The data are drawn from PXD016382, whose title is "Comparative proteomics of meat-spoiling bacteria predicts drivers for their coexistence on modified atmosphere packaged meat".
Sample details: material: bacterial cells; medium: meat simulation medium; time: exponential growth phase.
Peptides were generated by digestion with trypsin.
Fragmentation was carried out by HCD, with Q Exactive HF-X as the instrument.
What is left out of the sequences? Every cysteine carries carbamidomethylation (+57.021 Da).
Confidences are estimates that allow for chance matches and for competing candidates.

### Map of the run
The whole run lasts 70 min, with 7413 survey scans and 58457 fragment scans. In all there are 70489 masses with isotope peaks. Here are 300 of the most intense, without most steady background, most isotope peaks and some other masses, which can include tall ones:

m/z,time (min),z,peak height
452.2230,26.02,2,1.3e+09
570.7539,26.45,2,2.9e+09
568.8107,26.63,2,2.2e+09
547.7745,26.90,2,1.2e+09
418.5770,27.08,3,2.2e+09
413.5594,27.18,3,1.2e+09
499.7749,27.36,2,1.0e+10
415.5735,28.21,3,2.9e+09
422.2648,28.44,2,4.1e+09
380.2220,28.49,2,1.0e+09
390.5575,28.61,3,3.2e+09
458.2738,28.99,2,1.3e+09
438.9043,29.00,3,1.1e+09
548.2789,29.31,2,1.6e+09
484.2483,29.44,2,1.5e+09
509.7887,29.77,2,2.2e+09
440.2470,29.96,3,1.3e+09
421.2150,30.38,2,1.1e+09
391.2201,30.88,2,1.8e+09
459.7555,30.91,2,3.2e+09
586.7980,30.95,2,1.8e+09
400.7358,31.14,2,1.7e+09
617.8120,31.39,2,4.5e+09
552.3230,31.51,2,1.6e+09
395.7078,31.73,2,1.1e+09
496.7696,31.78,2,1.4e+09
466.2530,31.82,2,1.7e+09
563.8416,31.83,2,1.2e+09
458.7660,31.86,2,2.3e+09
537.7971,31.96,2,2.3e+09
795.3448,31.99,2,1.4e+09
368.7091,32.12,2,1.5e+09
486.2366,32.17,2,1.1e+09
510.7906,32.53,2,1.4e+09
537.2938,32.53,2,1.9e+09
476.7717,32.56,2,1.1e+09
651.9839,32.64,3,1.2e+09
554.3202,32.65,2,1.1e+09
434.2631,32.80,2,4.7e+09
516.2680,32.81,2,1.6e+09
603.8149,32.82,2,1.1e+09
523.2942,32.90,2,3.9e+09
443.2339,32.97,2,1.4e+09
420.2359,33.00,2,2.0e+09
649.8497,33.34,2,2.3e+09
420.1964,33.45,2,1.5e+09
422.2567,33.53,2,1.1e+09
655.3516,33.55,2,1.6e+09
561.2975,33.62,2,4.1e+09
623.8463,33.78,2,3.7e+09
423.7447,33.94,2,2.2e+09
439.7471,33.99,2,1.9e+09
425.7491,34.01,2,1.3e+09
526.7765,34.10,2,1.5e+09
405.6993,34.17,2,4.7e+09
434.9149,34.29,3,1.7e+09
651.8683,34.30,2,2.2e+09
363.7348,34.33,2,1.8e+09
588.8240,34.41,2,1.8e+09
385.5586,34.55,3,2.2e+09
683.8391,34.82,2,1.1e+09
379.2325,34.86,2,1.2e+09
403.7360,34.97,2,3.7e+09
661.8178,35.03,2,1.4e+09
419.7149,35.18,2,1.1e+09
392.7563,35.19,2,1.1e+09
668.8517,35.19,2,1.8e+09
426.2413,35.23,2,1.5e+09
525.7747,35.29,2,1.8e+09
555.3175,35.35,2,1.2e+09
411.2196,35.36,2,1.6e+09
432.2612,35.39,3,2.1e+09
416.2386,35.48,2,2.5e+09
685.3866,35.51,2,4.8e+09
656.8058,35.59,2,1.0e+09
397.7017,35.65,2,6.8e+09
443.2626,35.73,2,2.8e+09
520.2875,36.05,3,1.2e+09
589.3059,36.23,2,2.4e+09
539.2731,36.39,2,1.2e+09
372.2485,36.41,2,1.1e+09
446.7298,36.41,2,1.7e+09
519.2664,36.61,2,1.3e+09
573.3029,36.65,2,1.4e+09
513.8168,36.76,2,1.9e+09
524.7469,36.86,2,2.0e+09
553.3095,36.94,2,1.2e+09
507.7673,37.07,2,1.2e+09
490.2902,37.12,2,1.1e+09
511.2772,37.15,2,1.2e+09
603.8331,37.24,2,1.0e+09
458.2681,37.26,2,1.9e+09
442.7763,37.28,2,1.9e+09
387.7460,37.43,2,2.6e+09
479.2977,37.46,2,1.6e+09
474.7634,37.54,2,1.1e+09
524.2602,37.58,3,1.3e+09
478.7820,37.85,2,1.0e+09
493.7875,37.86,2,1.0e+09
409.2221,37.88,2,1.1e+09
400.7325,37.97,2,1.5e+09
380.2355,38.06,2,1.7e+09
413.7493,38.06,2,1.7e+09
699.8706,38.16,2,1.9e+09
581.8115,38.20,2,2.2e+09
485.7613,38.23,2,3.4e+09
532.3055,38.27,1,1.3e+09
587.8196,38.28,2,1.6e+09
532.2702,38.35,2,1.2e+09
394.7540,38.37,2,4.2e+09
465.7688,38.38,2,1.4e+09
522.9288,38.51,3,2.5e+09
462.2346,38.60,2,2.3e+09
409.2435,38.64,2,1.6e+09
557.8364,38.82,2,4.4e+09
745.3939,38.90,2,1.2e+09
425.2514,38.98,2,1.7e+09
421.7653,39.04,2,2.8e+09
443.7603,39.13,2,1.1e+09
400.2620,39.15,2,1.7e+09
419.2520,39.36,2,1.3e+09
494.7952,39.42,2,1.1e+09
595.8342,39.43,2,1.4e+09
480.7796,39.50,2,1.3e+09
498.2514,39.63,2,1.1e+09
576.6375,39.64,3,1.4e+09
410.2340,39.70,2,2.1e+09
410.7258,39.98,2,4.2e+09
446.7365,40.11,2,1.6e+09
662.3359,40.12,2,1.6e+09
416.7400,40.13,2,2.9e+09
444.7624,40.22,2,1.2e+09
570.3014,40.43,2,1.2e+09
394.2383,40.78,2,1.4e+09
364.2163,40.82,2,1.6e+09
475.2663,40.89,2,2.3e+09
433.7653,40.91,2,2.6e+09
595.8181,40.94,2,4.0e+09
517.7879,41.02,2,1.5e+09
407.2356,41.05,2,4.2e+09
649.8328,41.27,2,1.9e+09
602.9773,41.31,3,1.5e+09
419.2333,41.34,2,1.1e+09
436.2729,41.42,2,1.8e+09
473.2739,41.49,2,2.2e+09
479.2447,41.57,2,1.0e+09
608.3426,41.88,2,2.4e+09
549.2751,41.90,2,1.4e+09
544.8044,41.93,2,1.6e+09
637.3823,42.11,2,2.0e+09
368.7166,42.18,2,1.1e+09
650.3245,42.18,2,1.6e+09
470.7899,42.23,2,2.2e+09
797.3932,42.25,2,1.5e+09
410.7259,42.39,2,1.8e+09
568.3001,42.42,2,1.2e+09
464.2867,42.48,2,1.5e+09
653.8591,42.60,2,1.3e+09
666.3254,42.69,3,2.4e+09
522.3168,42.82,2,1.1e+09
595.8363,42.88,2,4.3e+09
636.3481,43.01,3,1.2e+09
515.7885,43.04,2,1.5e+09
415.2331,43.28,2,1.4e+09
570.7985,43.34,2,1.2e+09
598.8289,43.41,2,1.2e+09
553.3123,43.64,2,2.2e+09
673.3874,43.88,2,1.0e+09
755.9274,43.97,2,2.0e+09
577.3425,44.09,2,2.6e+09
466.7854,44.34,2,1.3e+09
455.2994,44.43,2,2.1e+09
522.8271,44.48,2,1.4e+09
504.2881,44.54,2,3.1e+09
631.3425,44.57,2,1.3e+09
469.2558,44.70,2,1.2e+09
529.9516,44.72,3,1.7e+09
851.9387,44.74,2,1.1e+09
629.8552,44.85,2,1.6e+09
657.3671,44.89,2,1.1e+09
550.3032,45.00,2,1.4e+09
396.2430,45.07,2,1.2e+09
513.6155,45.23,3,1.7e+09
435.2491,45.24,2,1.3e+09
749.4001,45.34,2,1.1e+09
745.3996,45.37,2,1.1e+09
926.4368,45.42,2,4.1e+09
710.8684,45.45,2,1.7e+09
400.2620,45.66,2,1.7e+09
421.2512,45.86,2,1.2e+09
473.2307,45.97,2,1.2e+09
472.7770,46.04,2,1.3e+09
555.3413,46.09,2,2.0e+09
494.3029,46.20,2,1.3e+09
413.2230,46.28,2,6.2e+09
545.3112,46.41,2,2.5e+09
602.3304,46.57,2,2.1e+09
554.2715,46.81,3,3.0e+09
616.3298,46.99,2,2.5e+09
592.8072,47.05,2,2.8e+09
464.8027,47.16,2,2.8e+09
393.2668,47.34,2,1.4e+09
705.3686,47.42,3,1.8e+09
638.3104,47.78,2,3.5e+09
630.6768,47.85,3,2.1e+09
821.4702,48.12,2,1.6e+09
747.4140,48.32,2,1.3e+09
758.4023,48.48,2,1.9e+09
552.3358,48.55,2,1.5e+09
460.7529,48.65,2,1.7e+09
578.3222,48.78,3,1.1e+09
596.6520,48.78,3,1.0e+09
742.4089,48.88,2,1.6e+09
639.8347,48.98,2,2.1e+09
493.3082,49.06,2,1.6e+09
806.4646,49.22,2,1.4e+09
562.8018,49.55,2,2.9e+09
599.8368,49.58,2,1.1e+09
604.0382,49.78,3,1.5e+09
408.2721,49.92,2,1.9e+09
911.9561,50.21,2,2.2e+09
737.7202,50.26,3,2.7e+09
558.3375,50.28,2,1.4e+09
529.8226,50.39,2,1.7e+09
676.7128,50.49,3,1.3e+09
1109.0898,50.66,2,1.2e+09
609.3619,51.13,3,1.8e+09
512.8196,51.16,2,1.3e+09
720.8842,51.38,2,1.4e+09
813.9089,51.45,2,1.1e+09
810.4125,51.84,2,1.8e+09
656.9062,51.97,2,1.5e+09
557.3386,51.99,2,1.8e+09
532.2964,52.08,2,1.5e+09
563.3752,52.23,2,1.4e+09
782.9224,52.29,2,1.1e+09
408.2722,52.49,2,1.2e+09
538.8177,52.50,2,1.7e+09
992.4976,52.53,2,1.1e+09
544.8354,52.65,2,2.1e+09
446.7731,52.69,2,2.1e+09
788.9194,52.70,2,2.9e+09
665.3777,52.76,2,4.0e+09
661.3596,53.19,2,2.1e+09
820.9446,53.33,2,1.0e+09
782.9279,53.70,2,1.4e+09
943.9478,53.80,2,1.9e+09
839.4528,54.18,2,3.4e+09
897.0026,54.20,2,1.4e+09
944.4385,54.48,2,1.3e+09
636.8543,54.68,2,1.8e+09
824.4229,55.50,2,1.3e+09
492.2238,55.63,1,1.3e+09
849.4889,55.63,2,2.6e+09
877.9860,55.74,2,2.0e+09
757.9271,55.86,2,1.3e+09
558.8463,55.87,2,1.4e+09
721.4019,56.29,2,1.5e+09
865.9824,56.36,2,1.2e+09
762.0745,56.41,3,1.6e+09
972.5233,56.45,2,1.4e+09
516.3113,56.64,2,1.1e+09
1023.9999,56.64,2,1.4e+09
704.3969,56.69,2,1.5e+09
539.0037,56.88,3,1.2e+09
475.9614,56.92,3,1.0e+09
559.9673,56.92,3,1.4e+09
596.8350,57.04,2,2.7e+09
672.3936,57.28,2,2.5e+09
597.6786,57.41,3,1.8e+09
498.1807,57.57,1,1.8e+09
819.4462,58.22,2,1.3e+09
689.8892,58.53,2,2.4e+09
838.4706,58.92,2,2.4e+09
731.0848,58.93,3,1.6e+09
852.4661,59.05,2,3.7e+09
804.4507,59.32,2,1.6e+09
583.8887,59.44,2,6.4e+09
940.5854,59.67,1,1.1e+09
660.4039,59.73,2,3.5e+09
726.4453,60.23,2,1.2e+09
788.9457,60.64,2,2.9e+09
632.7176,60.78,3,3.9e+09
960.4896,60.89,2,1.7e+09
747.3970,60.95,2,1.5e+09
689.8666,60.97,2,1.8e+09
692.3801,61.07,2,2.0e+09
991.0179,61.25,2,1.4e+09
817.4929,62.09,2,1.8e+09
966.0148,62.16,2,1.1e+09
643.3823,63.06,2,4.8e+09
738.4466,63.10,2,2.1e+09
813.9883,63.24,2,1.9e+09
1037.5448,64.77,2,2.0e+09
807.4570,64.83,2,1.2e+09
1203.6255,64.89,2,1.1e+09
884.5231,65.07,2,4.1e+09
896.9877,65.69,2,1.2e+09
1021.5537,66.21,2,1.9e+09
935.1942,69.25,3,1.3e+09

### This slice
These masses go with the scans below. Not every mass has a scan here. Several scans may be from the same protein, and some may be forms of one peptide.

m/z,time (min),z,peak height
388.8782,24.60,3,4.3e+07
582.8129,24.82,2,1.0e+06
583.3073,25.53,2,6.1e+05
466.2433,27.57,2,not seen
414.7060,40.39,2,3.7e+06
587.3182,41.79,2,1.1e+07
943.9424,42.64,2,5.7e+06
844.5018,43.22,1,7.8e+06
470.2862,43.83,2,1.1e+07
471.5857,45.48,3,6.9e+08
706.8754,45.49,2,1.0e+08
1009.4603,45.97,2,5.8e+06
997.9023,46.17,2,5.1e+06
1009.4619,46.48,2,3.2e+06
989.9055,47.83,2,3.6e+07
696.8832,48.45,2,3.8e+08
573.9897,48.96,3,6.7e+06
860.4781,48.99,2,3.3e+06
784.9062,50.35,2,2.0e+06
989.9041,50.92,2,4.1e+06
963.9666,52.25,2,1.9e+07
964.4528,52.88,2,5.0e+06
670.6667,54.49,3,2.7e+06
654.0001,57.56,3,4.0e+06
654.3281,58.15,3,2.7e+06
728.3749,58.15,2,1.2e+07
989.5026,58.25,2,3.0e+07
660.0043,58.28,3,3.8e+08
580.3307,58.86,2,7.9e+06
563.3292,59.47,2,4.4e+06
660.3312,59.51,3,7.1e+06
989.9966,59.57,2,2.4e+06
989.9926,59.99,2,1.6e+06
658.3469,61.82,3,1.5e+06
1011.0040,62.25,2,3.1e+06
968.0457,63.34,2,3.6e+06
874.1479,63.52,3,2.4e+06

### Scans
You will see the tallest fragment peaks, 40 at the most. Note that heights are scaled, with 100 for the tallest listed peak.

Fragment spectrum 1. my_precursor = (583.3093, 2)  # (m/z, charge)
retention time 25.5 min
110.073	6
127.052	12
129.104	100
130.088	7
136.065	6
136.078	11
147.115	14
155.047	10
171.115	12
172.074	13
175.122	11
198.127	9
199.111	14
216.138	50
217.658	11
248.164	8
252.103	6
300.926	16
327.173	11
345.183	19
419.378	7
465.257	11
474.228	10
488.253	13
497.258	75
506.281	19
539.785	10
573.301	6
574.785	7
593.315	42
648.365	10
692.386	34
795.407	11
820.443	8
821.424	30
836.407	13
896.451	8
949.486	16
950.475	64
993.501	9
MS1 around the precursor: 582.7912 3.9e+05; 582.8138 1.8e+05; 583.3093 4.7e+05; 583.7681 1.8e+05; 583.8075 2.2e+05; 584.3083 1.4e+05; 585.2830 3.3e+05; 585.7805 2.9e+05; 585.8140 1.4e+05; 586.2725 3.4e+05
Peptide call: SKEQ[Deamidated]VSPAYR
Posterior probability: 0.90
Matched peaks:
136.078 → Y immonium
175.122 → y1
198.127 → b2-H2O
199.111 → b2-NH3
216.138 → b2
327.173 → b3-H2O
345.183 → b3
474.228 → b4
506.281 → y4
539.785 → y9(2+)
573.301 → b5
593.315 → y5
692.386 → y6
821.424 → y7
950.475 → y8

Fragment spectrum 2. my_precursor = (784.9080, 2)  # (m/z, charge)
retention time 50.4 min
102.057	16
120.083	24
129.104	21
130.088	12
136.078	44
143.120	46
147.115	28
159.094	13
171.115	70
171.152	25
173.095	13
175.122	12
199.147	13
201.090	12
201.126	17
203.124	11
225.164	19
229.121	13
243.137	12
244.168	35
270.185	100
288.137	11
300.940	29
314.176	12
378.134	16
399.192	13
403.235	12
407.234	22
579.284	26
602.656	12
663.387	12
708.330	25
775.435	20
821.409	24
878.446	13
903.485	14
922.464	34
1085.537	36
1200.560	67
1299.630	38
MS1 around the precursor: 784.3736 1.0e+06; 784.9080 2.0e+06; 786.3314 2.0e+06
Peptide call: GIVVDYTIEGDYPK
Posterior probability: 0.99
Matched peaks:
102.057 → E immonium
129.104 → y1-H2O
130.088 → y1-NH3
136.078 → Y immonium
143.120 → a2
147.115 → y1
171.115 → b2
171.152 → internal-VV-CO
199.147 → internal-VV
243.137 → internal-IE
244.168 → y2
270.185 → b3
314.176 → internal-VVD
407.234 → y3
579.284 → y5
708.330 → y6
821.409 → y7
922.464 → y8
1085.537 → y9
1200.560 → y10
1299.630 → y11

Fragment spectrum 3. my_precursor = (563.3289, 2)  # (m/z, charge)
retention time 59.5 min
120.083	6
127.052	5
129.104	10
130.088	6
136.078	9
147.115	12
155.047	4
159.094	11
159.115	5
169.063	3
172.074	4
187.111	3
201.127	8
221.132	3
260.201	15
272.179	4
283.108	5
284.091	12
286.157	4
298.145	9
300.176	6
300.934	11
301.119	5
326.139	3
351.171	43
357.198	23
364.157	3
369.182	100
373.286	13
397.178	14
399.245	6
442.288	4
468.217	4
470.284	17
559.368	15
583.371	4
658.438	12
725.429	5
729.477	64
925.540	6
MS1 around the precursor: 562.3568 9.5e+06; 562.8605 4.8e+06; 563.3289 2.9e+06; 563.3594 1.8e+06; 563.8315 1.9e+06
Peptide call: AD[Dehydrated]DIAVWLLK
Posterior probability: 0.75
Competing matches: ADD[Dehydrated]IAVWLLK (prob. 0.15)
These differ only in where the modification sits.
Matched peaks (top candidate):
129.104 → y1-H2O
130.088 → y1-NH3
147.115 → y1
159.094 → W immonium
169.063 → b2
260.201 → y2
284.091 → b3
326.139 → internal-D[Dehydrated]DI
357.198 → internal-AVW
369.182 → a4
373.286 → y3
397.178 → b4
399.245 → internal-VWL
468.217 → b5
470.284 → internal-IAVW
559.368 → y4
658.438 → y5
729.477 → y6

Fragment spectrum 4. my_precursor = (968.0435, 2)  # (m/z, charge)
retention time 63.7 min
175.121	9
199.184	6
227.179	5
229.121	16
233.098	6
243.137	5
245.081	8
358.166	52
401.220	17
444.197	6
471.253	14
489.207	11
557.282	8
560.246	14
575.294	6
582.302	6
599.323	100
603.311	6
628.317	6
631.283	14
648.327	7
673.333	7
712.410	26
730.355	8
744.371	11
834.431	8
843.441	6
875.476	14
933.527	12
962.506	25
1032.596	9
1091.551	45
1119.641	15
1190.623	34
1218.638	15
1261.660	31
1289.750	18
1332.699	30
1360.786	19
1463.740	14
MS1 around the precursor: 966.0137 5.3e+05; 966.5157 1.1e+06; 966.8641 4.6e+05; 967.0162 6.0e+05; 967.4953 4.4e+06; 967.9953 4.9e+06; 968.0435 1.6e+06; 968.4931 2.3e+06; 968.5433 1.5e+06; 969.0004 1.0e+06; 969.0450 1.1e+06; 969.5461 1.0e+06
Peptide call: TMATGIAGLSVTVDSLSAIK
Posterior probability: 0.90
Matched peaks:
233.098 → b2
444.197 → b5-H2O
557.282 → b6-H2O
575.294 → b6
628.317 → b7-H2O
1119.641 → y11
1289.750 → y13
1360.786 → y14

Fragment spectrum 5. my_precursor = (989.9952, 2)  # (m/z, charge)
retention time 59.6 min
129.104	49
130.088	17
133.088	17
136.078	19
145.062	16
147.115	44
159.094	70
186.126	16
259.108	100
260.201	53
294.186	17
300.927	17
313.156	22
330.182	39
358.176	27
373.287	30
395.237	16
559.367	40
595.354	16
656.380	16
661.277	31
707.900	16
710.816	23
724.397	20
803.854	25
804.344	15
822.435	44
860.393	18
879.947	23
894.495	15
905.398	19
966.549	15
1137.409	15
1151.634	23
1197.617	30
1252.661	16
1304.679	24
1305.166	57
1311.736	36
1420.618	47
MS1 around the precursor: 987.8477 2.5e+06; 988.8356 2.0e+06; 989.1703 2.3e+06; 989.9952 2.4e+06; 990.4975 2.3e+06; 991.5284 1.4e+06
Peptide call: YGN[Deamidated]NDDRADDIAVWLLK
Posterior probability: 0.95
Matched peaks:
129.104 → y1-H2O
130.088 → y1-NH3
136.078 → Y immonium
147.115 → y1
159.094 → W immonium
260.201 → y2
373.287 → y3
559.367 → y4
661.277 → b12(2+)
707.900 → y12(2+)
710.816 → b13(2+)
803.854 → b14(2+)
822.435 → y14(2+)
860.393 → b15(2+)
879.947 → y15(2+)
1420.618 → b13

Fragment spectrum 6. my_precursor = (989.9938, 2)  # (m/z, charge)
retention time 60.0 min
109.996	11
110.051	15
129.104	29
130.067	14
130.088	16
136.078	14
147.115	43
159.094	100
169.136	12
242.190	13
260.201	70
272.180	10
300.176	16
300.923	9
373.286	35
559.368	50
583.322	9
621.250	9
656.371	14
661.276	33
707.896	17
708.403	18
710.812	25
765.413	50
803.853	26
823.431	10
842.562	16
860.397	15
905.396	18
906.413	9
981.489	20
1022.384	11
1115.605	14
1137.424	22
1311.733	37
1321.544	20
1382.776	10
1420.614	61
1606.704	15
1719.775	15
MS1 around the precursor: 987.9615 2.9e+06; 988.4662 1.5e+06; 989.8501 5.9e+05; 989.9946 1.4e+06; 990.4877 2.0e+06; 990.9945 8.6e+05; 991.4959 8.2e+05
The same precursor as scan 5 and at about the same time. A modification may sit on another residue here, which would move the fragments between the two sites. Shared peaks include scan 5's b13(2+), b14(2+), b15(2+), y1, y2, y3, y4 and y12(2+).
Peptide call: YGNN[Deamidated]DDRADDIAVWLLK
Posterior probability: 0.90
Competing matches: YGN[Deamidated]NDDRADDIAVWLLK (prob. 0.10)
These differ only in where the modification sits.
Matched peaks (top candidate):
129.104 → y1-H2O
130.088 → y1-NH3
136.078 → Y immonium
147.115 → y1
159.094 → W immonium
242.190 → y2-H2O
260.201 → y2
272.180 → internal-WL-CO
300.176 → internal-WL
373.286 → y3
559.368 → y4
661.276 → b12(2+)
707.896 → y12(2+)
708.403 → y12(2+)+i
710.812 → b13(2+)
765.413 → y13(2+)
803.853 → b14(2+)
842.562 → y7
860.397 → b15(2+)
1137.424 → b10
1321.544 → b12
1420.614 → b13
1606.704 → b14
1719.775 → b15

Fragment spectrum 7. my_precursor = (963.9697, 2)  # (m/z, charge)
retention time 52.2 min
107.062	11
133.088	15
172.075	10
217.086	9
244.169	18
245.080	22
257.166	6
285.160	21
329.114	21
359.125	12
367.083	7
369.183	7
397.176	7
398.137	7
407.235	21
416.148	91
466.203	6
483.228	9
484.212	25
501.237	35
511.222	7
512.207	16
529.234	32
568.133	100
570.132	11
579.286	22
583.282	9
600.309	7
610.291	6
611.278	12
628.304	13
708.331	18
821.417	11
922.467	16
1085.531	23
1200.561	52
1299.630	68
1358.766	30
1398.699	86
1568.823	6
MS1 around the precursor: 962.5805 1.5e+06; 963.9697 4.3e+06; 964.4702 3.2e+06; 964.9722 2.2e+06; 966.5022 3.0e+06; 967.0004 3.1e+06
Compared with scan 2, this peptide measures about 358.12 Da heavier. The peaks in common include scan 2's y3, y5, y6, y7, y8, y9, y10 and y11. Moved by the same mass: scan 2's b2 to 529.234 (b5 here), b3 to 628.304 (b6 here).
Peptide call: DENGIVVDYTIEGDYPK
Posterior probability: 0.99
Matched peaks:
172.075 → internal-NG
217.086 → a2
244.169 → y2
245.080 → b2
285.160 → internal-NGI
359.125 → b3
398.137 → b4-H2O
407.235 → y3
416.148 → b4
501.237 → a5
511.222 → b5-H2O
512.207 → b5-NH3
529.234 → b5
579.286 → y5
600.309 → a6
610.291 → b6-H2O
611.278 → b6-NH3
628.304 → b6
708.331 → y6
821.417 → y7
922.467 → y8
1085.531 → y9
1200.561 → y10
1299.630 → y11
1398.699 → y12

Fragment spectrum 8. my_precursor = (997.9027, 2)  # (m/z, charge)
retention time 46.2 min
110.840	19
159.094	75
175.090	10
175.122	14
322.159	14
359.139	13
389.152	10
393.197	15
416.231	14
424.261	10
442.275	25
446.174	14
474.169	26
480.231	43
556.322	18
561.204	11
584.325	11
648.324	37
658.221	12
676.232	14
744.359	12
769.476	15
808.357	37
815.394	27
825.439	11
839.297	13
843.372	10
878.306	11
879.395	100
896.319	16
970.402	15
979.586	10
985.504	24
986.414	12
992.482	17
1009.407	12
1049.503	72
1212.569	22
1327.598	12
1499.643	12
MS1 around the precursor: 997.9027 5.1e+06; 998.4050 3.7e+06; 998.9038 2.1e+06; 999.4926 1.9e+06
Peptide call: no peptide assigned

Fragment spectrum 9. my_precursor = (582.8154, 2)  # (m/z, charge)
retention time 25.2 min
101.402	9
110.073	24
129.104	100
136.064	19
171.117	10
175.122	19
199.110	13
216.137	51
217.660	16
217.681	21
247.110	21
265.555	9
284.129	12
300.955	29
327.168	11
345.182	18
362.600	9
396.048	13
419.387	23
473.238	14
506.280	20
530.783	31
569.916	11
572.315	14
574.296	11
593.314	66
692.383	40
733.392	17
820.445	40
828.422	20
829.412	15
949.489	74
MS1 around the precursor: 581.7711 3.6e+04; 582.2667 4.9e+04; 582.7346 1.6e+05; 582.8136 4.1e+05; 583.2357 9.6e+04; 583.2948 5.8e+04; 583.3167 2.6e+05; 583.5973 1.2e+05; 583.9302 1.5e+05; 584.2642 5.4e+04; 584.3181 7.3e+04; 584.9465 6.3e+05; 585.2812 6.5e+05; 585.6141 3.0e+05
Against scan 1, this peptide measures about 0.99 Da lighter. The peaks in common include scan 1's b2, b3, y1, y4, y5 and y6. Shifted by that mass: that scan's b4 to 473.238, b5 to 572.315, y7 to 820.445, y8 to 949.489.
Peptide call: SKEQVSPAYR
Posterior probability: 0.99
Matched peaks:
175.122 → y1
199.110 → b2-NH3
216.137 → b2
327.168 → b3-H2O
345.182 → b3
473.238 → b4
506.280 → y4
530.783 → y9-NH3(2+)
572.315 → b5
574.296 → precursor-NH3(2+)
593.314 → y5
692.383 → y6
820.445 → y7
949.489 → y8

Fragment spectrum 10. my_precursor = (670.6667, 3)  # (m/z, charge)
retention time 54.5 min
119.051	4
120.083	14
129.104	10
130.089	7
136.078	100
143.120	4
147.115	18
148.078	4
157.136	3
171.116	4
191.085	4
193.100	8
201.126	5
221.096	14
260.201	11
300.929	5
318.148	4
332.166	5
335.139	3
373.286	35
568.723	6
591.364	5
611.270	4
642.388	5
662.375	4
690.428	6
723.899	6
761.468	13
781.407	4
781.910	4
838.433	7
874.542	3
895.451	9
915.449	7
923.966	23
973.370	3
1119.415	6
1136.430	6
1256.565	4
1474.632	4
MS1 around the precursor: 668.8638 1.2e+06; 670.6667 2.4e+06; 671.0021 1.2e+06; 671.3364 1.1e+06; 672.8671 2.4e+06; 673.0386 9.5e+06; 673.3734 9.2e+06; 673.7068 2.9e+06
Against scan 5, this peptide measures about 31.00 Da heavier. Shared peaks include that scan's y1, y2 and y3. Shifted by that mass, divided by the ion's charge: scan 5's y15(2+) to 895.451.
Peptide call: YGNNDDRADDIAVW[Dioxidation]LLK
Posterior probability: 0.90
Matched peaks:
129.104 → y1-H2O
130.089 → y1-NH3
136.078 → Y immonium
143.120 → internal-AV-CO
147.115 → y1
171.116 → internal-AV
193.100 → a2
221.096 → b2
260.201 → y2
318.148 → internal-VW[Dioxidation]
332.166 → internal-W[Dioxidation]L
335.139 → b3
373.286 → y3
568.723 → b10(2+)
591.364 → y4
690.428 → y5
723.899 → y12(2+)
761.468 → y6
781.407 → y13(2+)
781.910 → y13(2+)+i
838.433 → y14(2+)
895.451 → y15(2+)
915.449 → y16-NH3(2+)
923.966 → y16(2+)
1119.415 → b10-NH3
1136.430 → b10

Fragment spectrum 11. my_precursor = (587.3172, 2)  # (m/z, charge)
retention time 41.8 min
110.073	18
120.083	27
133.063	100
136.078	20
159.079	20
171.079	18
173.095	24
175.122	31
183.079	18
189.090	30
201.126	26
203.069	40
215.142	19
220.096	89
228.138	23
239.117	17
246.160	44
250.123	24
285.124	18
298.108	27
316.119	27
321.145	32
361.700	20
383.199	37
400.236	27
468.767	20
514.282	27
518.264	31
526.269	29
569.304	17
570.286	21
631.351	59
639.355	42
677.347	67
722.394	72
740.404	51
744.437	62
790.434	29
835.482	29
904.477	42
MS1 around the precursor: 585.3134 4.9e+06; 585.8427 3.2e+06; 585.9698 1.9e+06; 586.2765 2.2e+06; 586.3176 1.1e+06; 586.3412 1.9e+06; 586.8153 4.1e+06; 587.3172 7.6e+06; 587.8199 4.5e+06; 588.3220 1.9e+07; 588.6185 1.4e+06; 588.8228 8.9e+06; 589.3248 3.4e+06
Peptide call: HTTSVLTITSN
Posterior probability: 0.99
Matched peaks:
110.073 → H immonium
133.063 → y1
171.079 → internal-TS-H2O
189.090 → internal-TS
203.069 → y2-NH3
215.142 → internal-LT
220.096 → y2
239.117 → b2
321.145 → y3
361.700 → b7-H2O(2+)
468.767 → b9-H2O(2+)
526.269 → b5
639.355 → b6
722.394 → b7-H2O
740.404 → b7
835.482 → b8-H2O

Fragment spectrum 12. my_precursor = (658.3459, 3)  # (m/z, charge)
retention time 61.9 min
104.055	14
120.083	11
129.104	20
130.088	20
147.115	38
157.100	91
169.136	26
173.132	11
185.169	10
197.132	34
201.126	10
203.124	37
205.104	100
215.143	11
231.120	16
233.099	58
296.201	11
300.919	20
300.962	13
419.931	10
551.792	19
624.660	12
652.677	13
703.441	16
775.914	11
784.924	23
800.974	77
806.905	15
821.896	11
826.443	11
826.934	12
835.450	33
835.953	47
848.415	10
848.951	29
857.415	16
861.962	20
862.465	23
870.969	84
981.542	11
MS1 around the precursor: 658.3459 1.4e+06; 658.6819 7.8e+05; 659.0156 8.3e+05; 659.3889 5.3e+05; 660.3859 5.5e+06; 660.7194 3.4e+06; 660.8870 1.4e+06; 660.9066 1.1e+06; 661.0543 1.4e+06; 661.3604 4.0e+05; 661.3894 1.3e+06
Peptide call: TMATGIAGLSVTVDSLSAIK with a calcium ion in place of two protons (+37.947 Da) (unlocalised)
Posterior probability: 0.40
Competing matches: something else (prob. 0.60)
Matched peaks:
104.055 → M immonium
129.104 → y1-H2O
130.088 → y1-NH3
147.115 → y1
201.126 → y4-NH3(2+)
205.104 → a2
233.099 → b2
624.660 → y19(3+)
652.677 → precursor-NH3(3+)
775.914 → y16-H2O(2+)
784.924 → y16(2+)
826.443 → y17-H2O(2+)
826.934 → y17-NH3(2+)
835.450 → y17(2+)
835.953 → y17(2+)+i
861.962 → y18-H2O(2+)
862.465 → y18-NH3(2+)
870.969 → y18(2+)

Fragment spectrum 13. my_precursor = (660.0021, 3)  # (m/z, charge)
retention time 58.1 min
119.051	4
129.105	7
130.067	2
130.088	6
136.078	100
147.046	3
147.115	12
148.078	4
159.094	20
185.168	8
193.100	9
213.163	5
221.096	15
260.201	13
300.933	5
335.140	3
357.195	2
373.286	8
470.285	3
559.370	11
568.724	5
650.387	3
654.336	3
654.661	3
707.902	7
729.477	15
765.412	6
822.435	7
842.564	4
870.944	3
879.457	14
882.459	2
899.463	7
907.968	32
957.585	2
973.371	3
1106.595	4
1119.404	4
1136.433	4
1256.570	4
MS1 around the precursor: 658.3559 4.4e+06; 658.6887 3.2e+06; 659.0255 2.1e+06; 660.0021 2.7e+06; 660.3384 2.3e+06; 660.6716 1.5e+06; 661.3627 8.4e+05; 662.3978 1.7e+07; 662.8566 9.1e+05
Against scan 6, the neutral mass is about 0.99 Da lighter. The peaks in common include that scan's y1, y2, y3, y4, y7, y12(2+) and y13(2+). Moved by the same mass: that scan's b10 to 1136.433.
Peptide call: YGNNDDRADDIAVWLLK
Posterior probability: 0.99
Matched peaks:
129.105 → y1-H2O
130.088 → y1-NH3
136.078 → Y immonium
147.115 → y1
159.094 → W immonium
193.100 → a2
221.096 → b2
260.201 → y2
335.140 → b3
357.195 → internal-AVW
373.286 → y3
470.285 → internal-IAVW
559.370 → y4
568.724 → b10(2+)
650.387 → y11(2+)
707.902 → y12(2+)
729.477 → y6
765.412 → y13(2+)
822.435 → y14(2+)
842.564 → y7
870.944 → y15-NH3(2+)
879.457 → y15(2+)
899.463 → y16-NH3(2+)
907.968 → y16(2+)
957.585 → y8
1136.433 → b10

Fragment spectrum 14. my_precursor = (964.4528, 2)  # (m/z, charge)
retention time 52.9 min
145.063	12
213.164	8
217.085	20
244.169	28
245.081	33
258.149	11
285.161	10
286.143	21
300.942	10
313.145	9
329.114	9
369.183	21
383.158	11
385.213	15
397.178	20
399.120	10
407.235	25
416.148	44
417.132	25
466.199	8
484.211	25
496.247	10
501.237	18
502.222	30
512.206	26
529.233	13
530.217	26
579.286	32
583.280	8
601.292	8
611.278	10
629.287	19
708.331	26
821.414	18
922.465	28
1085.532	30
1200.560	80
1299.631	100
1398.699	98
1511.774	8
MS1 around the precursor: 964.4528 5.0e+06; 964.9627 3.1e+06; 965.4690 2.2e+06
Relative to scan 7, the neutral mass is about 0.97 Da heavier. The peaks in common include scan 7's y5, y6, y7, y8, y9, y10, y11 and y12.
Peptide call: DEN[Deamidated]GIVVDYTIEGDYPK
Posterior probability: 0.95
Matched peaks:
213.164 → internal-IV
217.085 → a2
244.169 → y2
245.081 → b2
286.143 → internal-N[Deamidated]GI
385.213 → internal-N[Deamidated]GIV
399.120 → b4-H2O
407.235 → y3
417.132 → b4
502.222 → a5
512.206 → b5-H2O
530.217 → b5
579.286 → y5
601.292 → a6
611.278 → b6-H2O
629.287 → b6
708.331 → y6
821.414 → y7
922.465 → y8
1085.532 → y9
1200.560 → y10
1299.631 → y11
1398.699 → y12
1511.774 → y13

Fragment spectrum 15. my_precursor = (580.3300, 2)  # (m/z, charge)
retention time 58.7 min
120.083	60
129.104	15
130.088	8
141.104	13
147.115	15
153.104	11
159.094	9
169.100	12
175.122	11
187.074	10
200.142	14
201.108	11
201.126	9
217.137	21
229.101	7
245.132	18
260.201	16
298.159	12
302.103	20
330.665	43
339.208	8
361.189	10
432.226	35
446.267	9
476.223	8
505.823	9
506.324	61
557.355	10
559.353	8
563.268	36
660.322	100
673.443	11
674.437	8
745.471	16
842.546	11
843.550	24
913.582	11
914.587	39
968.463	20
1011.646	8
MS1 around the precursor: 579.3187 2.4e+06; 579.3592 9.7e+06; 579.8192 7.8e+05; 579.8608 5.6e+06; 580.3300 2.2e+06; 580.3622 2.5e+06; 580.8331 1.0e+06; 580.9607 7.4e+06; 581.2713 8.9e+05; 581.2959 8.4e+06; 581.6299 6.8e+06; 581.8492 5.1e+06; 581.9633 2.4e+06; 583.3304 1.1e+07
Peptide call: ADDIAVW[Oxidation]LLK
Posterior probability: 0.40
Competing matches: something else (prob. 0.60)
Matched peaks:
129.104 → y1-H2O
130.088 → y1-NH3
147.115 → y1
159.094 → W immonium
187.074 → b2
260.201 → y2
302.103 → b3
557.355 → y4-H2O
674.437 → y5
745.471 → y6

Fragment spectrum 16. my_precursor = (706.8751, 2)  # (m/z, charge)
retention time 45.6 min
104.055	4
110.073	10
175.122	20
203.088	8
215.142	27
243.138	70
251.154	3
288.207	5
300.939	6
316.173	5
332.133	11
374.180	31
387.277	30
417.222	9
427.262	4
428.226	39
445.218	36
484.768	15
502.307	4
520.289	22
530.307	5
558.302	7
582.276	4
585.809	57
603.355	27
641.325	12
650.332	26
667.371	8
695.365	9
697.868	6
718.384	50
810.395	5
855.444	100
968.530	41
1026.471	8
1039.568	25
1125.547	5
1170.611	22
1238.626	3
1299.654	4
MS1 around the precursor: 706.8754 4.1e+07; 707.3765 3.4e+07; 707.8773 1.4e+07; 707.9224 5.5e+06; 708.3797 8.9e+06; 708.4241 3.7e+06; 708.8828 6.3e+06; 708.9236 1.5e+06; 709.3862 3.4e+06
Peptide call: IEMALHDTDVLR
Posterior probability: 0.99
Matched peaks:
104.055 → M immonium
110.073 → H immonium
175.122 → y1
203.088 → internal-MA
215.142 → a2
243.138 → b2
251.154 → internal-LH
288.207 → y2
316.173 → internal-MAL
332.133 → internal-EMA
374.180 → b3
387.277 → y3
417.222 → a4
428.226 → y7(2+)
445.218 → b4
484.768 → y8(2+)
502.307 → y4
520.289 → y9(2+)
530.307 → a5
558.302 → b5
585.809 → y10(2+)
603.355 → y5
641.325 → y11-H2O(2+)
650.332 → y11(2+)
667.371 → a6
695.365 → b6
697.868 → precursor-H2O(2+)
718.384 → y6
810.395 → b7
855.444 → y7
968.530 → y8
1026.471 → b9
1039.568 → y9
1125.547 → b10
1170.611 → y10
1238.626 → b11
1299.654 → y11

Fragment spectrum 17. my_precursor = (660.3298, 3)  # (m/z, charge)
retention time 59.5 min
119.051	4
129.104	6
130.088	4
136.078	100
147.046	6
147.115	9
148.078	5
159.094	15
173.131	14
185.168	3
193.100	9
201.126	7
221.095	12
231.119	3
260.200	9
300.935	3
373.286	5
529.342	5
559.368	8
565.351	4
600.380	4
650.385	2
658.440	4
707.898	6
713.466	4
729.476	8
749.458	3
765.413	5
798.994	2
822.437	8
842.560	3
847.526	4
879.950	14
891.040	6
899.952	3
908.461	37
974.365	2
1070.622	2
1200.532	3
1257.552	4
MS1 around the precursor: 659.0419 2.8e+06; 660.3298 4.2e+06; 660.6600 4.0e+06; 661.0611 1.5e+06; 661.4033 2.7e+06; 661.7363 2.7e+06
The same neutral mass as scan 6, at another charge. A modification may sit on another residue here, which would move the fragments between the two sites. Recurring here: scan 6's y1, y2, y3, y4, y7, y12(2+) and y13(2+).
Peptide call: YGN[Deamidated]NDDRADDIAVWLLK
Posterior probability: 0.95
Competing matches: YGNN[Deamidated]DDRADDIAVWLLK (prob. 0.05)
These differ only in where the modification sits.
Matched peaks (top candidate):
129.104 → y1-H2O
130.088 → y1-NH3
136.078 → Y immonium
147.115 → y1
159.094 → W immonium
193.100 → a2
221.095 → b2
260.200 → y2
373.286 → y3
559.368 → y4
650.385 → y11(2+)
658.440 → y5
707.898 → y12(2+)
729.476 → y6
765.413 → y13(2+)
822.437 → y14(2+)
842.560 → y7
879.950 → y15(2+)
899.952 → y16-NH3(2+)
908.461 → y16(2+)

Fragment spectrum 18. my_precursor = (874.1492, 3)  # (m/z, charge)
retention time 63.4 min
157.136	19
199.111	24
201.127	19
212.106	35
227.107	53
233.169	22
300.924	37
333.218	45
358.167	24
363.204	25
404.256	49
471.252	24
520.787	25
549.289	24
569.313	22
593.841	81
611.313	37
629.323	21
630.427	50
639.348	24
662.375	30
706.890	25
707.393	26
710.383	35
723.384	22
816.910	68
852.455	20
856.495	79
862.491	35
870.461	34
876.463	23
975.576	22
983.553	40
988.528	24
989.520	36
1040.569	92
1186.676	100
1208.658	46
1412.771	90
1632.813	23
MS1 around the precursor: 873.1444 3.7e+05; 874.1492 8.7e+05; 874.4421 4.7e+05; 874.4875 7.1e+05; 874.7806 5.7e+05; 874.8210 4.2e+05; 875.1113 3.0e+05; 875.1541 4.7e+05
Peptide call: unidentified

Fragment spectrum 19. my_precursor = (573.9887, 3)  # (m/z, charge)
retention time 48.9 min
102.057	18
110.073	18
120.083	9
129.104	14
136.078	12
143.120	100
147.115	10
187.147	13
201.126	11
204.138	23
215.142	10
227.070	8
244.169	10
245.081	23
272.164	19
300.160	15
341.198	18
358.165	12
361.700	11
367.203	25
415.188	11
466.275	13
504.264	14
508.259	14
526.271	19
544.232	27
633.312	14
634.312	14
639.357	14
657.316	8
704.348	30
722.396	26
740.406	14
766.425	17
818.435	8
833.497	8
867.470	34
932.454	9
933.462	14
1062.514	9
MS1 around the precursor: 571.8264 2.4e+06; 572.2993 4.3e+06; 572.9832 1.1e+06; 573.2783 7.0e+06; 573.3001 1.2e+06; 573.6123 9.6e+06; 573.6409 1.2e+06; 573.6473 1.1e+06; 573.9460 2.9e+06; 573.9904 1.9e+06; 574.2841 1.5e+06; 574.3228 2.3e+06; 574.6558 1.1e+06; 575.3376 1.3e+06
Relative to scan 11, this peptide measures about 546.32 Da heavier. The peaks in common include scan 11's b5, b6 and b7. Moved by the same mass: that scan's y2 to 766.425 (y7 here), y3 to 867.470 (y8 here).
Peptide call: HTTSVLTITSNVVYGK
Posterior probability: 0.99
Matched peaks:
110.073 → H immonium
129.104 → y1-H2O
136.078 → Y immonium
147.115 → y1
204.138 → y2
361.700 → b7-H2O(2+)
367.203 → y3
466.275 → y4
508.259 → b5-H2O
526.271 → b5
639.357 → b6
722.396 → b7-H2O
740.406 → b7
766.425 → y7
867.470 → y8

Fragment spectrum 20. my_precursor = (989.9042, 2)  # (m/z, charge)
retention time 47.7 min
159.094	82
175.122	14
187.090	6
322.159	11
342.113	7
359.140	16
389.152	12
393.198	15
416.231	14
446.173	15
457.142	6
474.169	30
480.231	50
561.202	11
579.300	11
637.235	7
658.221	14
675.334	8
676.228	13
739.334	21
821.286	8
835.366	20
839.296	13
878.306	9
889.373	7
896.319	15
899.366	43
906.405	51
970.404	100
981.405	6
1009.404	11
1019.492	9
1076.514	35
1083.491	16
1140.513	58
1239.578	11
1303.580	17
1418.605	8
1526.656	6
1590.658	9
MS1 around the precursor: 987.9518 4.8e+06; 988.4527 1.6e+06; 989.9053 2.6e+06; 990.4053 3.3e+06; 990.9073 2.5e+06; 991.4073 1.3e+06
Peptide call: SDWGDDYGIACCVSAM[Oxidation]R
Posterior probability: 0.99
Matched peaks:
159.094 → W immonium
175.122 → y1
322.159 → y2
359.140 → internal-DWG
389.152 → b3
393.198 → y3
416.231 → y4-CH4SO
446.173 → b4
474.169 → internal-DWGD
480.231 → y4
561.202 → b5
579.300 → y5
658.221 → b6-H2O
675.334 → y6-CH4SO
676.228 → b6
739.334 → y6
821.286 → b7-H2O
835.366 → y7-CH4SO
839.296 → b7
878.306 → b8-H2O
896.319 → b8
899.366 → y7
906.405 → y8-CH4SO
970.404 → y8
981.405 → a9
1009.404 → b9
1019.492 → y9-CH4SO
1076.514 → y10-CH4SO
1083.491 → y9
1140.513 → y10
1239.578 → y11-CH4SO
1303.580 → y11
1418.605 → y12
1526.656 → y14-CH4SO
1590.658 → y14

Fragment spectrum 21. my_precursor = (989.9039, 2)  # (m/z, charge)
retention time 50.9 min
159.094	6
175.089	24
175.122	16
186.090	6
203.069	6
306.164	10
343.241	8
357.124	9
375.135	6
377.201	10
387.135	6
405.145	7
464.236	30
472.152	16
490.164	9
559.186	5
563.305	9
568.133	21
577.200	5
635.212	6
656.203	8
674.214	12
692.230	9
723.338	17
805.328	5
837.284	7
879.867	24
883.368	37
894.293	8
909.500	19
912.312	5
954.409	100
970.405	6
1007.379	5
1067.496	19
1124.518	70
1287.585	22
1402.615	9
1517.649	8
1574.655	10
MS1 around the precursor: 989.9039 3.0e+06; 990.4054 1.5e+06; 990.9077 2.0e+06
Peptide call: SDW[Oxidation]GDDYGIACCVSAMR
Posterior probability: 0.90
Matched peaks:
159.094 → W immonium
175.122 → y1
203.069 → b2
306.164 → y2
375.135 → internal-DW[Oxidation]G
377.201 → y3
387.135 → b3-H2O
405.145 → b3
464.236 → y4
490.164 → internal-DW[Oxidation]GD
559.186 → b5-H2O
563.305 → y5
577.200 → b5
674.214 → b6-H2O
692.230 → b6
723.338 → y6
837.284 → b7-H2O
879.867 → y15-H2O(2+)
883.368 → y7
894.293 → b8-H2O
912.312 → b8
954.409 → y8
1007.379 → b9-H2O
1067.496 → y9
1124.518 → y10
1287.585 → y11
1402.615 → y12
1517.649 → y13
1574.655 → y14

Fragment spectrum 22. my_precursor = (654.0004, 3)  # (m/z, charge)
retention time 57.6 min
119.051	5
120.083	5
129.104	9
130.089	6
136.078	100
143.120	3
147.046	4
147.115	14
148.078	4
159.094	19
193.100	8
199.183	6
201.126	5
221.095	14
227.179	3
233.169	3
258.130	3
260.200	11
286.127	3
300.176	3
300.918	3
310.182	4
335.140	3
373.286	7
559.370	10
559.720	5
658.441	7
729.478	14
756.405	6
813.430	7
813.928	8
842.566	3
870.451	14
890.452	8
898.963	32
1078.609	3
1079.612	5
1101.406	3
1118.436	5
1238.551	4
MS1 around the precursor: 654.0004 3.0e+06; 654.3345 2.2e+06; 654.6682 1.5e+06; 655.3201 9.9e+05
Peptide call: YGNND[Dehydrated]DRADDIAVWLLK
Posterior probability: 0.20
Competing matches: YGNNDD[Dehydrated]RADDIAVWLLK (prob. 0.20); YGNNDDRADD[Dehydrated]IAVWLLK (prob. 0.20); YGNNDDRAD[Dehydrated]DIAVWLLK (prob. 0.20)
These differ only in where the modification sits.
Matched peaks (top candidate):
129.104 → y1-H2O
130.089 → y1-NH3
136.078 → Y immonium
147.115 → y1
159.094 → W immonium
193.100 → a2
199.183 → internal-LL-CO
221.095 → b2
227.179 → internal-LL
260.200 → y2
300.176 → internal-WL
335.140 → b3
373.286 → y3
559.370 → y4
559.720 → b10(2+)
658.441 → y5
729.478 → y6
756.405 → y13(2+)
813.430 → y14(2+)
813.928 → y14(2+)+i
842.566 → y7
870.451 → y15(2+)
890.452 → y16-NH3(2+)
898.963 → y16(2+)
1101.406 → b10-NH3
1118.436 → b10

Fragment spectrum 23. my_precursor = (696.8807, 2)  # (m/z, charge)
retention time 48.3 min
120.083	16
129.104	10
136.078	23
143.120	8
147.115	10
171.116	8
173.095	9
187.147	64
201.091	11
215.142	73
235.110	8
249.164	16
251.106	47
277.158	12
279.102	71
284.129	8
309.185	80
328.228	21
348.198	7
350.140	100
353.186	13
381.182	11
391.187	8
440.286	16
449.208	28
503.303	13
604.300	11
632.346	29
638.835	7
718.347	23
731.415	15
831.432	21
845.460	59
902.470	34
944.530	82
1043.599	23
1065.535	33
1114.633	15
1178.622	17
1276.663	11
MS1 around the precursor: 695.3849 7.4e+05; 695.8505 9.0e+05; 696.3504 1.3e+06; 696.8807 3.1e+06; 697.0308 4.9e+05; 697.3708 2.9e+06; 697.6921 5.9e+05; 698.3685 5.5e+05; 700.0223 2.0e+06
Peptide call: TLLYAINGGVDEK
Posterior probability: 0.99
Matched peaks:
129.104 → y1-H2O
136.078 → Y immonium
147.115 → y1
187.147 → a2
215.142 → b2
328.228 → b3
348.198 → internal-LYA
391.187 → y3
604.300 → y6
718.347 → y7
831.432 → y8
902.470 → y9
1065.535 → y10
1178.622 → y11
Probably co-isolated: DYAVVNVETLNR, charge 2, m/z 696.87; its peaks: b2 279.102, b3 350.140, b4 449.208, y4 503.303, y5 632.346, y6 731.415, y7 845.460, y8 944.530, y9 1043.599, y10 1114.633

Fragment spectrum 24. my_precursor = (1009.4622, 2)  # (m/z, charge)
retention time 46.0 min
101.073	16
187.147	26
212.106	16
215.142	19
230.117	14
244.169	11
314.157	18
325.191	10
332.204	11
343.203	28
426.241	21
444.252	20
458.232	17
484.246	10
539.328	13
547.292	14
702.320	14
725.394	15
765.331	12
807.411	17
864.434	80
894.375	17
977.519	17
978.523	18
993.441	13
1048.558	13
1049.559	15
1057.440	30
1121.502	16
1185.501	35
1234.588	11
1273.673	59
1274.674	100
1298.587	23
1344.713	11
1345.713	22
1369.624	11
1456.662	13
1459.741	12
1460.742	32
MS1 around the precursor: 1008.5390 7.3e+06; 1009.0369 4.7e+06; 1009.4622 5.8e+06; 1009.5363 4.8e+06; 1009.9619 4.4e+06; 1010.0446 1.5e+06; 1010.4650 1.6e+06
Peptide call: MSIETSAIQYENDDVM[Oxidation]R
Posterior probability: 0.90
Matched peaks:
101.073 → Q immonium
314.157 → b3-H2O
702.320 → b7-H2O
765.331 → y6
894.375 → y7
993.441 → y8-CH4SO
1057.440 → y8
1121.502 → y9-CH4SO
1185.501 → y9
1234.588 → y10-CH4SO
1298.587 → y10
1369.624 → y11
1456.662 → y12

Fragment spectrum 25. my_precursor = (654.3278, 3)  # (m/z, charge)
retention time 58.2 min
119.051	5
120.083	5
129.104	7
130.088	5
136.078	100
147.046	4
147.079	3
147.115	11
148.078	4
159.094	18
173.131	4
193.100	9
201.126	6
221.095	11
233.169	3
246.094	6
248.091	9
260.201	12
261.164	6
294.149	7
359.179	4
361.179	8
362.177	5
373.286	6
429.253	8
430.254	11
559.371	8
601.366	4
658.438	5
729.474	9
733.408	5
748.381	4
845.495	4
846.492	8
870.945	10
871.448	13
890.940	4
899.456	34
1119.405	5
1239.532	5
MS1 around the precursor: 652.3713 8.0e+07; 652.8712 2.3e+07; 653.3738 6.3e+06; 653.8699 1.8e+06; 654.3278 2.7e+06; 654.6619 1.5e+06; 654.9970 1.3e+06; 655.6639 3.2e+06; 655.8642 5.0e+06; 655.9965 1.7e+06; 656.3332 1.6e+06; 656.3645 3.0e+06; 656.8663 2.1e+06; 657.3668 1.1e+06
Peptide call: YGNN[Ammonia-loss]DDRADDIAVWLLK
Posterior probability: 0.35
Competing matches: YGN[Ammonia-loss]NDDRADDIAVWLLK (prob. 0.35); something else (prob. 0.30)
These differ only in where the modification sits.
Matched peaks (top candidate):
129.104 → y1-H2O
130.088 → y1-NH3
136.078 → Y immonium
147.115 → y1
159.094 → W immonium
193.100 → a2
221.095 → b2
260.201 → y2
373.286 → y3
559.371 → y4
658.438 → y5
729.474 → y6
870.945 → y15(2+)
871.448 → y15(2+)+i
890.940 → y16-NH3(2+)
899.456 → y16(2+)
1119.405 → b10

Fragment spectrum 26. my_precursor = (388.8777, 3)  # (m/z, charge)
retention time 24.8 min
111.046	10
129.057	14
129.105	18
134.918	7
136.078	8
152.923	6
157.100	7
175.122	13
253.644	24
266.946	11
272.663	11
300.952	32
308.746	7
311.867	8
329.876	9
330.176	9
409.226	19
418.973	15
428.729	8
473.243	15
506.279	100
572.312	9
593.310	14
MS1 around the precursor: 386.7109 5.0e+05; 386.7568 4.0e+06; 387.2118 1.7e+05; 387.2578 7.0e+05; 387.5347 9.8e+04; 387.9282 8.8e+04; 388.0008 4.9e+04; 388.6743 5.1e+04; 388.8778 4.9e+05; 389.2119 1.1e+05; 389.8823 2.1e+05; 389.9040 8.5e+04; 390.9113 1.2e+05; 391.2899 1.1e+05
The same neutral mass as scan 9, at another charge and at about the same time. The peaks in common include that scan's b4, b5, y1, y4 and y5.
Peptide call: SKEQVSPAYR
Posterior probability: 0.99
Matched peaks:
136.078 → Y immonium
175.122 → y1
253.644 → y4(2+)
330.176 → b6(2+)
409.226 → y3
473.243 → b4
506.279 → y4
572.312 → b5
593.310 → y5

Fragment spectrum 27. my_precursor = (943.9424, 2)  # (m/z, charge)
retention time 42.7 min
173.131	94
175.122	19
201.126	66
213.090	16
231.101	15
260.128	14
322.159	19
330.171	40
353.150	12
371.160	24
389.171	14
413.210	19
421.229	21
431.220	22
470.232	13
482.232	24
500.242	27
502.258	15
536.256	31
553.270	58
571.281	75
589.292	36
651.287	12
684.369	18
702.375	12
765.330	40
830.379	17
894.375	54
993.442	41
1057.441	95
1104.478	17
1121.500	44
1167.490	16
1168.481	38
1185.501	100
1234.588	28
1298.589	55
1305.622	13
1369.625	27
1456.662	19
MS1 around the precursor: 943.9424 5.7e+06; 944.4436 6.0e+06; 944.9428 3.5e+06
Compared with scan 24, the neutral mass is about 131.04 Da lighter. The peaks in common include that scan's y6, y7, y8, y9, y10, y11 and y12.
Peptide call: SIETSAIQYENDDVM[Oxidation]R
Posterior probability: 0.99
Matched peaks:
173.131 → a2
175.122 → y1
201.126 → b2
213.090 → internal-ET-H2O
231.101 → internal-ET
260.128 → internal-TSA
322.159 → y2
330.171 → b3
389.171 → internal-ETSA
413.210 → b4-H2O
421.229 → y3
431.220 → b4
500.242 → b5-H2O
536.256 → y4
571.281 → b6-H2O
589.292 → b6
651.287 → y5
684.369 → b7-H2O
702.375 → b7
765.330 → y6
830.379 → y7-CH4SO
894.375 → y7
993.442 → y8-CH4SO
1057.441 → y8
1121.500 → y9-CH4SO
1167.490 → y9-H2O
1168.481 → y9-NH3
1185.501 → y9
1234.588 → y10-CH4SO
1298.589 → y10
1305.622 → y11-CH4SO
1369.625 → y11
1456.662 → y12

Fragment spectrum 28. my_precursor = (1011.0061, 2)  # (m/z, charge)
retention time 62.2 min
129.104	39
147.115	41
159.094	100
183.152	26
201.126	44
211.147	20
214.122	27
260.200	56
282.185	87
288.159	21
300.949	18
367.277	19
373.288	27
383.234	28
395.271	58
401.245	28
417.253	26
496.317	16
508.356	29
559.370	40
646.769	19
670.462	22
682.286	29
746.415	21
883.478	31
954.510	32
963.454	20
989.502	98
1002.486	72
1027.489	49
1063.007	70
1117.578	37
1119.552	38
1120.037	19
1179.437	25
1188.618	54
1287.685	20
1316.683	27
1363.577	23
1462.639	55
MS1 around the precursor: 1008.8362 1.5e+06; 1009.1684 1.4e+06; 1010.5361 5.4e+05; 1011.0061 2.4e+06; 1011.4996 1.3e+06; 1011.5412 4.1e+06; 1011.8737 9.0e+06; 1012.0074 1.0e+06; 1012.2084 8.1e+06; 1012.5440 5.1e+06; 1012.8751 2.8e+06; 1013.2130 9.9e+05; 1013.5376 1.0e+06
Peptide call: [Carbamyl]-YGNNDDRADDIAVWLLK
Posterior probability: 0.35
Competing matches: something else (prob. 0.65)
Matched peaks:
129.104 → y1-H2O
147.115 → y1
159.094 → W immonium
260.200 → y2
373.288 → y3
559.370 → y4
646.769 → b11(2+)
682.286 → b12(2+)
1002.486 → precursor-NH3(2+)
1179.437 → b10
1363.577 → b12
1462.639 → b13

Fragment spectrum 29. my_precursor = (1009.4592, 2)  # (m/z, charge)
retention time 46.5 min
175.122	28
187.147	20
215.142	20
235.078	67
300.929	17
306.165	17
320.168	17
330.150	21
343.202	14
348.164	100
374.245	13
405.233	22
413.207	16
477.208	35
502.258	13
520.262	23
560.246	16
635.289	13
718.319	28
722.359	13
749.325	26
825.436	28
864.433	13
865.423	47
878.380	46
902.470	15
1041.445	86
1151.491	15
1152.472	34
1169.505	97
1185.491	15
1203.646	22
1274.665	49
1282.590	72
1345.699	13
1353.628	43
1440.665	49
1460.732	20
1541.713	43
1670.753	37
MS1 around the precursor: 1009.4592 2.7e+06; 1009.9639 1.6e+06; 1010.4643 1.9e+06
Peptide call: M[Oxidation]SIETSAIQYENDDVMR
Posterior probability: 0.99
Matched peaks:
175.122 → y1
235.078 → b2
306.165 → y2
320.168 → a3
330.150 → b3-H2O
348.164 → b3
405.233 → y3
413.207 → b4-CH4SO
477.208 → b4
520.262 → y4
560.246 → b5-H2O
635.289 → y5
718.319 → b7-H2O
878.380 → y7
1041.445 → y8
1151.491 → y9-H2O
1152.472 → y9-NH3
1169.505 → y9
1282.590 → y10
1353.628 → y11
1440.665 → y12
1541.713 → y13
1670.753 → y14

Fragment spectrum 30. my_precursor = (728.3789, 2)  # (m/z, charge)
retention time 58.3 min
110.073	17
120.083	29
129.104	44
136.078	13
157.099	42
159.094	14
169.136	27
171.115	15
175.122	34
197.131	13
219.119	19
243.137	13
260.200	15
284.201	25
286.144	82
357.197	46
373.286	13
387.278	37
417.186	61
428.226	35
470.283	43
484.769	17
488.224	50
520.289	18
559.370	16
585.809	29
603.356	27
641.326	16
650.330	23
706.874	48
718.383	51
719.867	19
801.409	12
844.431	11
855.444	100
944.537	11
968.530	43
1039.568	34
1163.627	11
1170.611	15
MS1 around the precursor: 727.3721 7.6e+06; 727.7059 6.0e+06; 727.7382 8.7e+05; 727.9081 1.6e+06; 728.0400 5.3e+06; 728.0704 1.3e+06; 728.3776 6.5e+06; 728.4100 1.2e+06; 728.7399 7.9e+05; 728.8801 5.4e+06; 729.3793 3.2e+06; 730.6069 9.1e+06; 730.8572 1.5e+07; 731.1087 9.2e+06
Relative to scan 16, this peptide measures about 43.01 Da heavier. Recurring here: that scan's y7(2+), y8, y8(2+), y9, y9(2+), y10, y10(2+) and y11(2+). Moved by the same mass: scan 16's b2 to 286.144, b3 to 417.186, b4 to 488.224.
Peptide call: [Carbamyl]-IEMALHDTDVLR
Posterior probability: 0.90
Matched peaks:
110.073 → H immonium
129.104 → a1
157.099 → b1
175.122 → y1
286.144 → b2
387.278 → y3
417.186 → b3
428.226 → y7(2+)
484.769 → y8(2+)
488.224 → b4
520.289 → y9(2+)
585.809 → y10(2+)
603.356 → y5
641.326 → y11-H2O(2+)
650.330 → y11(2+)
718.383 → y6
719.867 → precursor-NH3(2+)
855.444 → y7
968.530 → y8
1039.568 → y9
1170.611 → y10

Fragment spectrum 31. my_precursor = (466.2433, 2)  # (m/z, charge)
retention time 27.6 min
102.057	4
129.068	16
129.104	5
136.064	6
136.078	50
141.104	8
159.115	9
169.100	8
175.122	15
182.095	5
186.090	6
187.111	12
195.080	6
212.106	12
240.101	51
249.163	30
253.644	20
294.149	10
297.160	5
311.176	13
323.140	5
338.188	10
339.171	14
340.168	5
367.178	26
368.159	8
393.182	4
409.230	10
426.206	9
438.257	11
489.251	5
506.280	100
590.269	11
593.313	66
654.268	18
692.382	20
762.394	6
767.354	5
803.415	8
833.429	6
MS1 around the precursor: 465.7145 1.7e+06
Compared with scan 26, this peptide measures about 233.14 Da lighter. The peaks in common include scan 26's y1, y3, y4, y4(2+) and y5. Shifted by that mass: that scan's b4 to 240.101 (b2 here), b5 to 339.171 (b3 here).
Peptide call: [Glu->pyro-Glu]-EQVSPAYR
Posterior probability: 0.75
Competing matches: something else (prob. 0.25)
Matched peaks:
102.057 → E immonium
136.078 → Y immonium
141.104 → internal-PA-CO
159.115 → internal-VS-CO
169.100 → internal-PA
175.122 → y1
187.111 → internal-VS
212.106 → a2
240.101 → b2
253.644 → y4(2+)
297.160 → y5(2+)
311.176 → a3
338.188 → y2
339.171 → b3
409.230 → y3
426.206 → b4
489.251 → y4-NH3
506.280 → y4
593.313 → y5
692.382 → y6
803.415 → y7-NH3

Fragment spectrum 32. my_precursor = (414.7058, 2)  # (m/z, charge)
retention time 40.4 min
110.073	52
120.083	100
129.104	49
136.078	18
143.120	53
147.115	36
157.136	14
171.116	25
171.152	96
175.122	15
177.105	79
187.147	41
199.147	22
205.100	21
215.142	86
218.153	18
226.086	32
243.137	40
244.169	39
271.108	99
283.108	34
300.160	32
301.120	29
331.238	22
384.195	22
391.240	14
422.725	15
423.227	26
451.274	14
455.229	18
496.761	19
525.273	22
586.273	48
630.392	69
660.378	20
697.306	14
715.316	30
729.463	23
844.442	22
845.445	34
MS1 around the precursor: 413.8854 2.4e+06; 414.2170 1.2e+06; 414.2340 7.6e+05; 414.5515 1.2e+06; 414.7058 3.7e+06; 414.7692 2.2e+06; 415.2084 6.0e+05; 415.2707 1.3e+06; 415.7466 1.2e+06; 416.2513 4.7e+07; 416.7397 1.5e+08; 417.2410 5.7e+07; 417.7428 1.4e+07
Relative to scan 16, the neutral mass is about 584.34 Da lighter. The peaks in common include scan 16's b2. Moved by the same mass: scan 16's y7 to 271.108 (y2 here), y8 to 384.195 (y3 here), y9 to 455.229 (y4 here), y10 to 586.273 (y5 here), y11 to 715.316 (y6 here).
Peptide call: IEMALHD
Posterior probability: 0.99
Matched peaks:
110.073 → H immonium
215.142 → a2
243.137 → b2
271.108 → y2
384.195 → y3
455.229 → y4
586.273 → y5
697.306 → y6-H2O
715.316 → y6

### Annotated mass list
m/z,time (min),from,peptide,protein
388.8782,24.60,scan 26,SKEQVSPAYR,pflB
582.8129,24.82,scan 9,SKEQVSPAYR,pflB
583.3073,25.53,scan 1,SKEQ[Deamidated]VSPAYR,pflB
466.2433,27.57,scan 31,[Glu->pyro-Glu]-EQVSPAYR (uncertain),"pflB, if the peptide is right"
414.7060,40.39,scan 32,IEMALHD,pflB
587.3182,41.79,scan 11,HTTSVLTITSN,pflB
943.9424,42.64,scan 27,SIETSAIQYENDDVM[Oxidation]R,pflB
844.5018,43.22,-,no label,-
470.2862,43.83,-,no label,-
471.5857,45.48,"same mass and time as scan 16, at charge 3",IEMALHDTDVLR,pflB
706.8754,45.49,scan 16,IEMALHDTDVLR,pflB
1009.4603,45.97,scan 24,MSIETSAIQYENDDVM[Oxidation]R,pflB
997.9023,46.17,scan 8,no label,-
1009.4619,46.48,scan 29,M[Oxidation]SIETSAIQYENDDVMR,pflB
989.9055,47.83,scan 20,SDWGDDYGIACCVSAM[Oxidation]R,pflB
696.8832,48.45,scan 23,TLLYAINGGVDEK,pflB
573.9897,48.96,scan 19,HTTSVLTITSNVVYGK,pflB
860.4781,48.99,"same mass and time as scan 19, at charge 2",HTTSVLTITSNVVYGK,pflB
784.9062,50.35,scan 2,GIVVDYTIEGDYPK,pflB
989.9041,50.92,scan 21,SDW[Oxidation]GDDYGIACCVSAMR,pflB
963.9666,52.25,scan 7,DENGIVVDYTIEGDYPK,pflB
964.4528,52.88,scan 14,DEN[Deamidated]GIVVDYTIEGDYPK,pflB
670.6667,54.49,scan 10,YGNNDDRADDIAVW[Dioxidation]LLK,pflB
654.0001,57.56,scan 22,YGNND[Dehydrated]DRADDIAVWLLK (site uncertain),pflB
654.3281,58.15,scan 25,YGNN[Ammonia-loss]DDRADDIAVWLLK (only a guess),"pflB, if the peptide is right"
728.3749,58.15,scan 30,[Carbamyl]-IEMALHDTDVLR,pflB
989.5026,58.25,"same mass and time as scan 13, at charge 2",YGNNDDRADDIAVWLLK,pflB
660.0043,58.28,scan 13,YGNNDDRADDIAVWLLK,pflB
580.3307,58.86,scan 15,ADDIAVW[Oxidation]LLK (only a guess),"pflB, if the peptide is right"
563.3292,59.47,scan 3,AD[Dehydrated]DIAVWLLK (site uncertain),pflB
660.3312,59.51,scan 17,YGN[Deamidated]NDDRADDIAVWLLK (site uncertain),pflB
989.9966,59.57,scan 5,YGN[Deamidated]NDDRADDIAVWLLK,pflB
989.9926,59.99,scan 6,YGNN[Deamidated]DDRADDIAVWLLK (site uncertain),pflB
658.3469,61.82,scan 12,TMATGIAGLSVTVDSLSAIK with a calcium ion in place of two protons (+37.947 Da) (unlocalised) (only a guess),"pflB, if the peptide is right"
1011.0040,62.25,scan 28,[Carbamyl]-YGNNDDRADDIAVWLLK (only a guess),"pflB, if the peptide is right"
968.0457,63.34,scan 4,TMATGIAGLSVTVDSLSAIK,pflB
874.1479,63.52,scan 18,no label,-

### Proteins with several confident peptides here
- Scans 1, 2, 3, 4, 5, 6, 7, 9, 10, 11, 13, 14, 16, 17, 19, 20, 21, 22, 23, 24, 26, 27, 29, 30 and 32: 14 peptides of Formate acetyltransferase (pflB, A0A2X0QM41). These scans cover residues 392-425, 442-464, 510-541, 550-583 and 600-615 of its 755 residues. Scans 12, 15, 25, 28 and 31 may belong here too.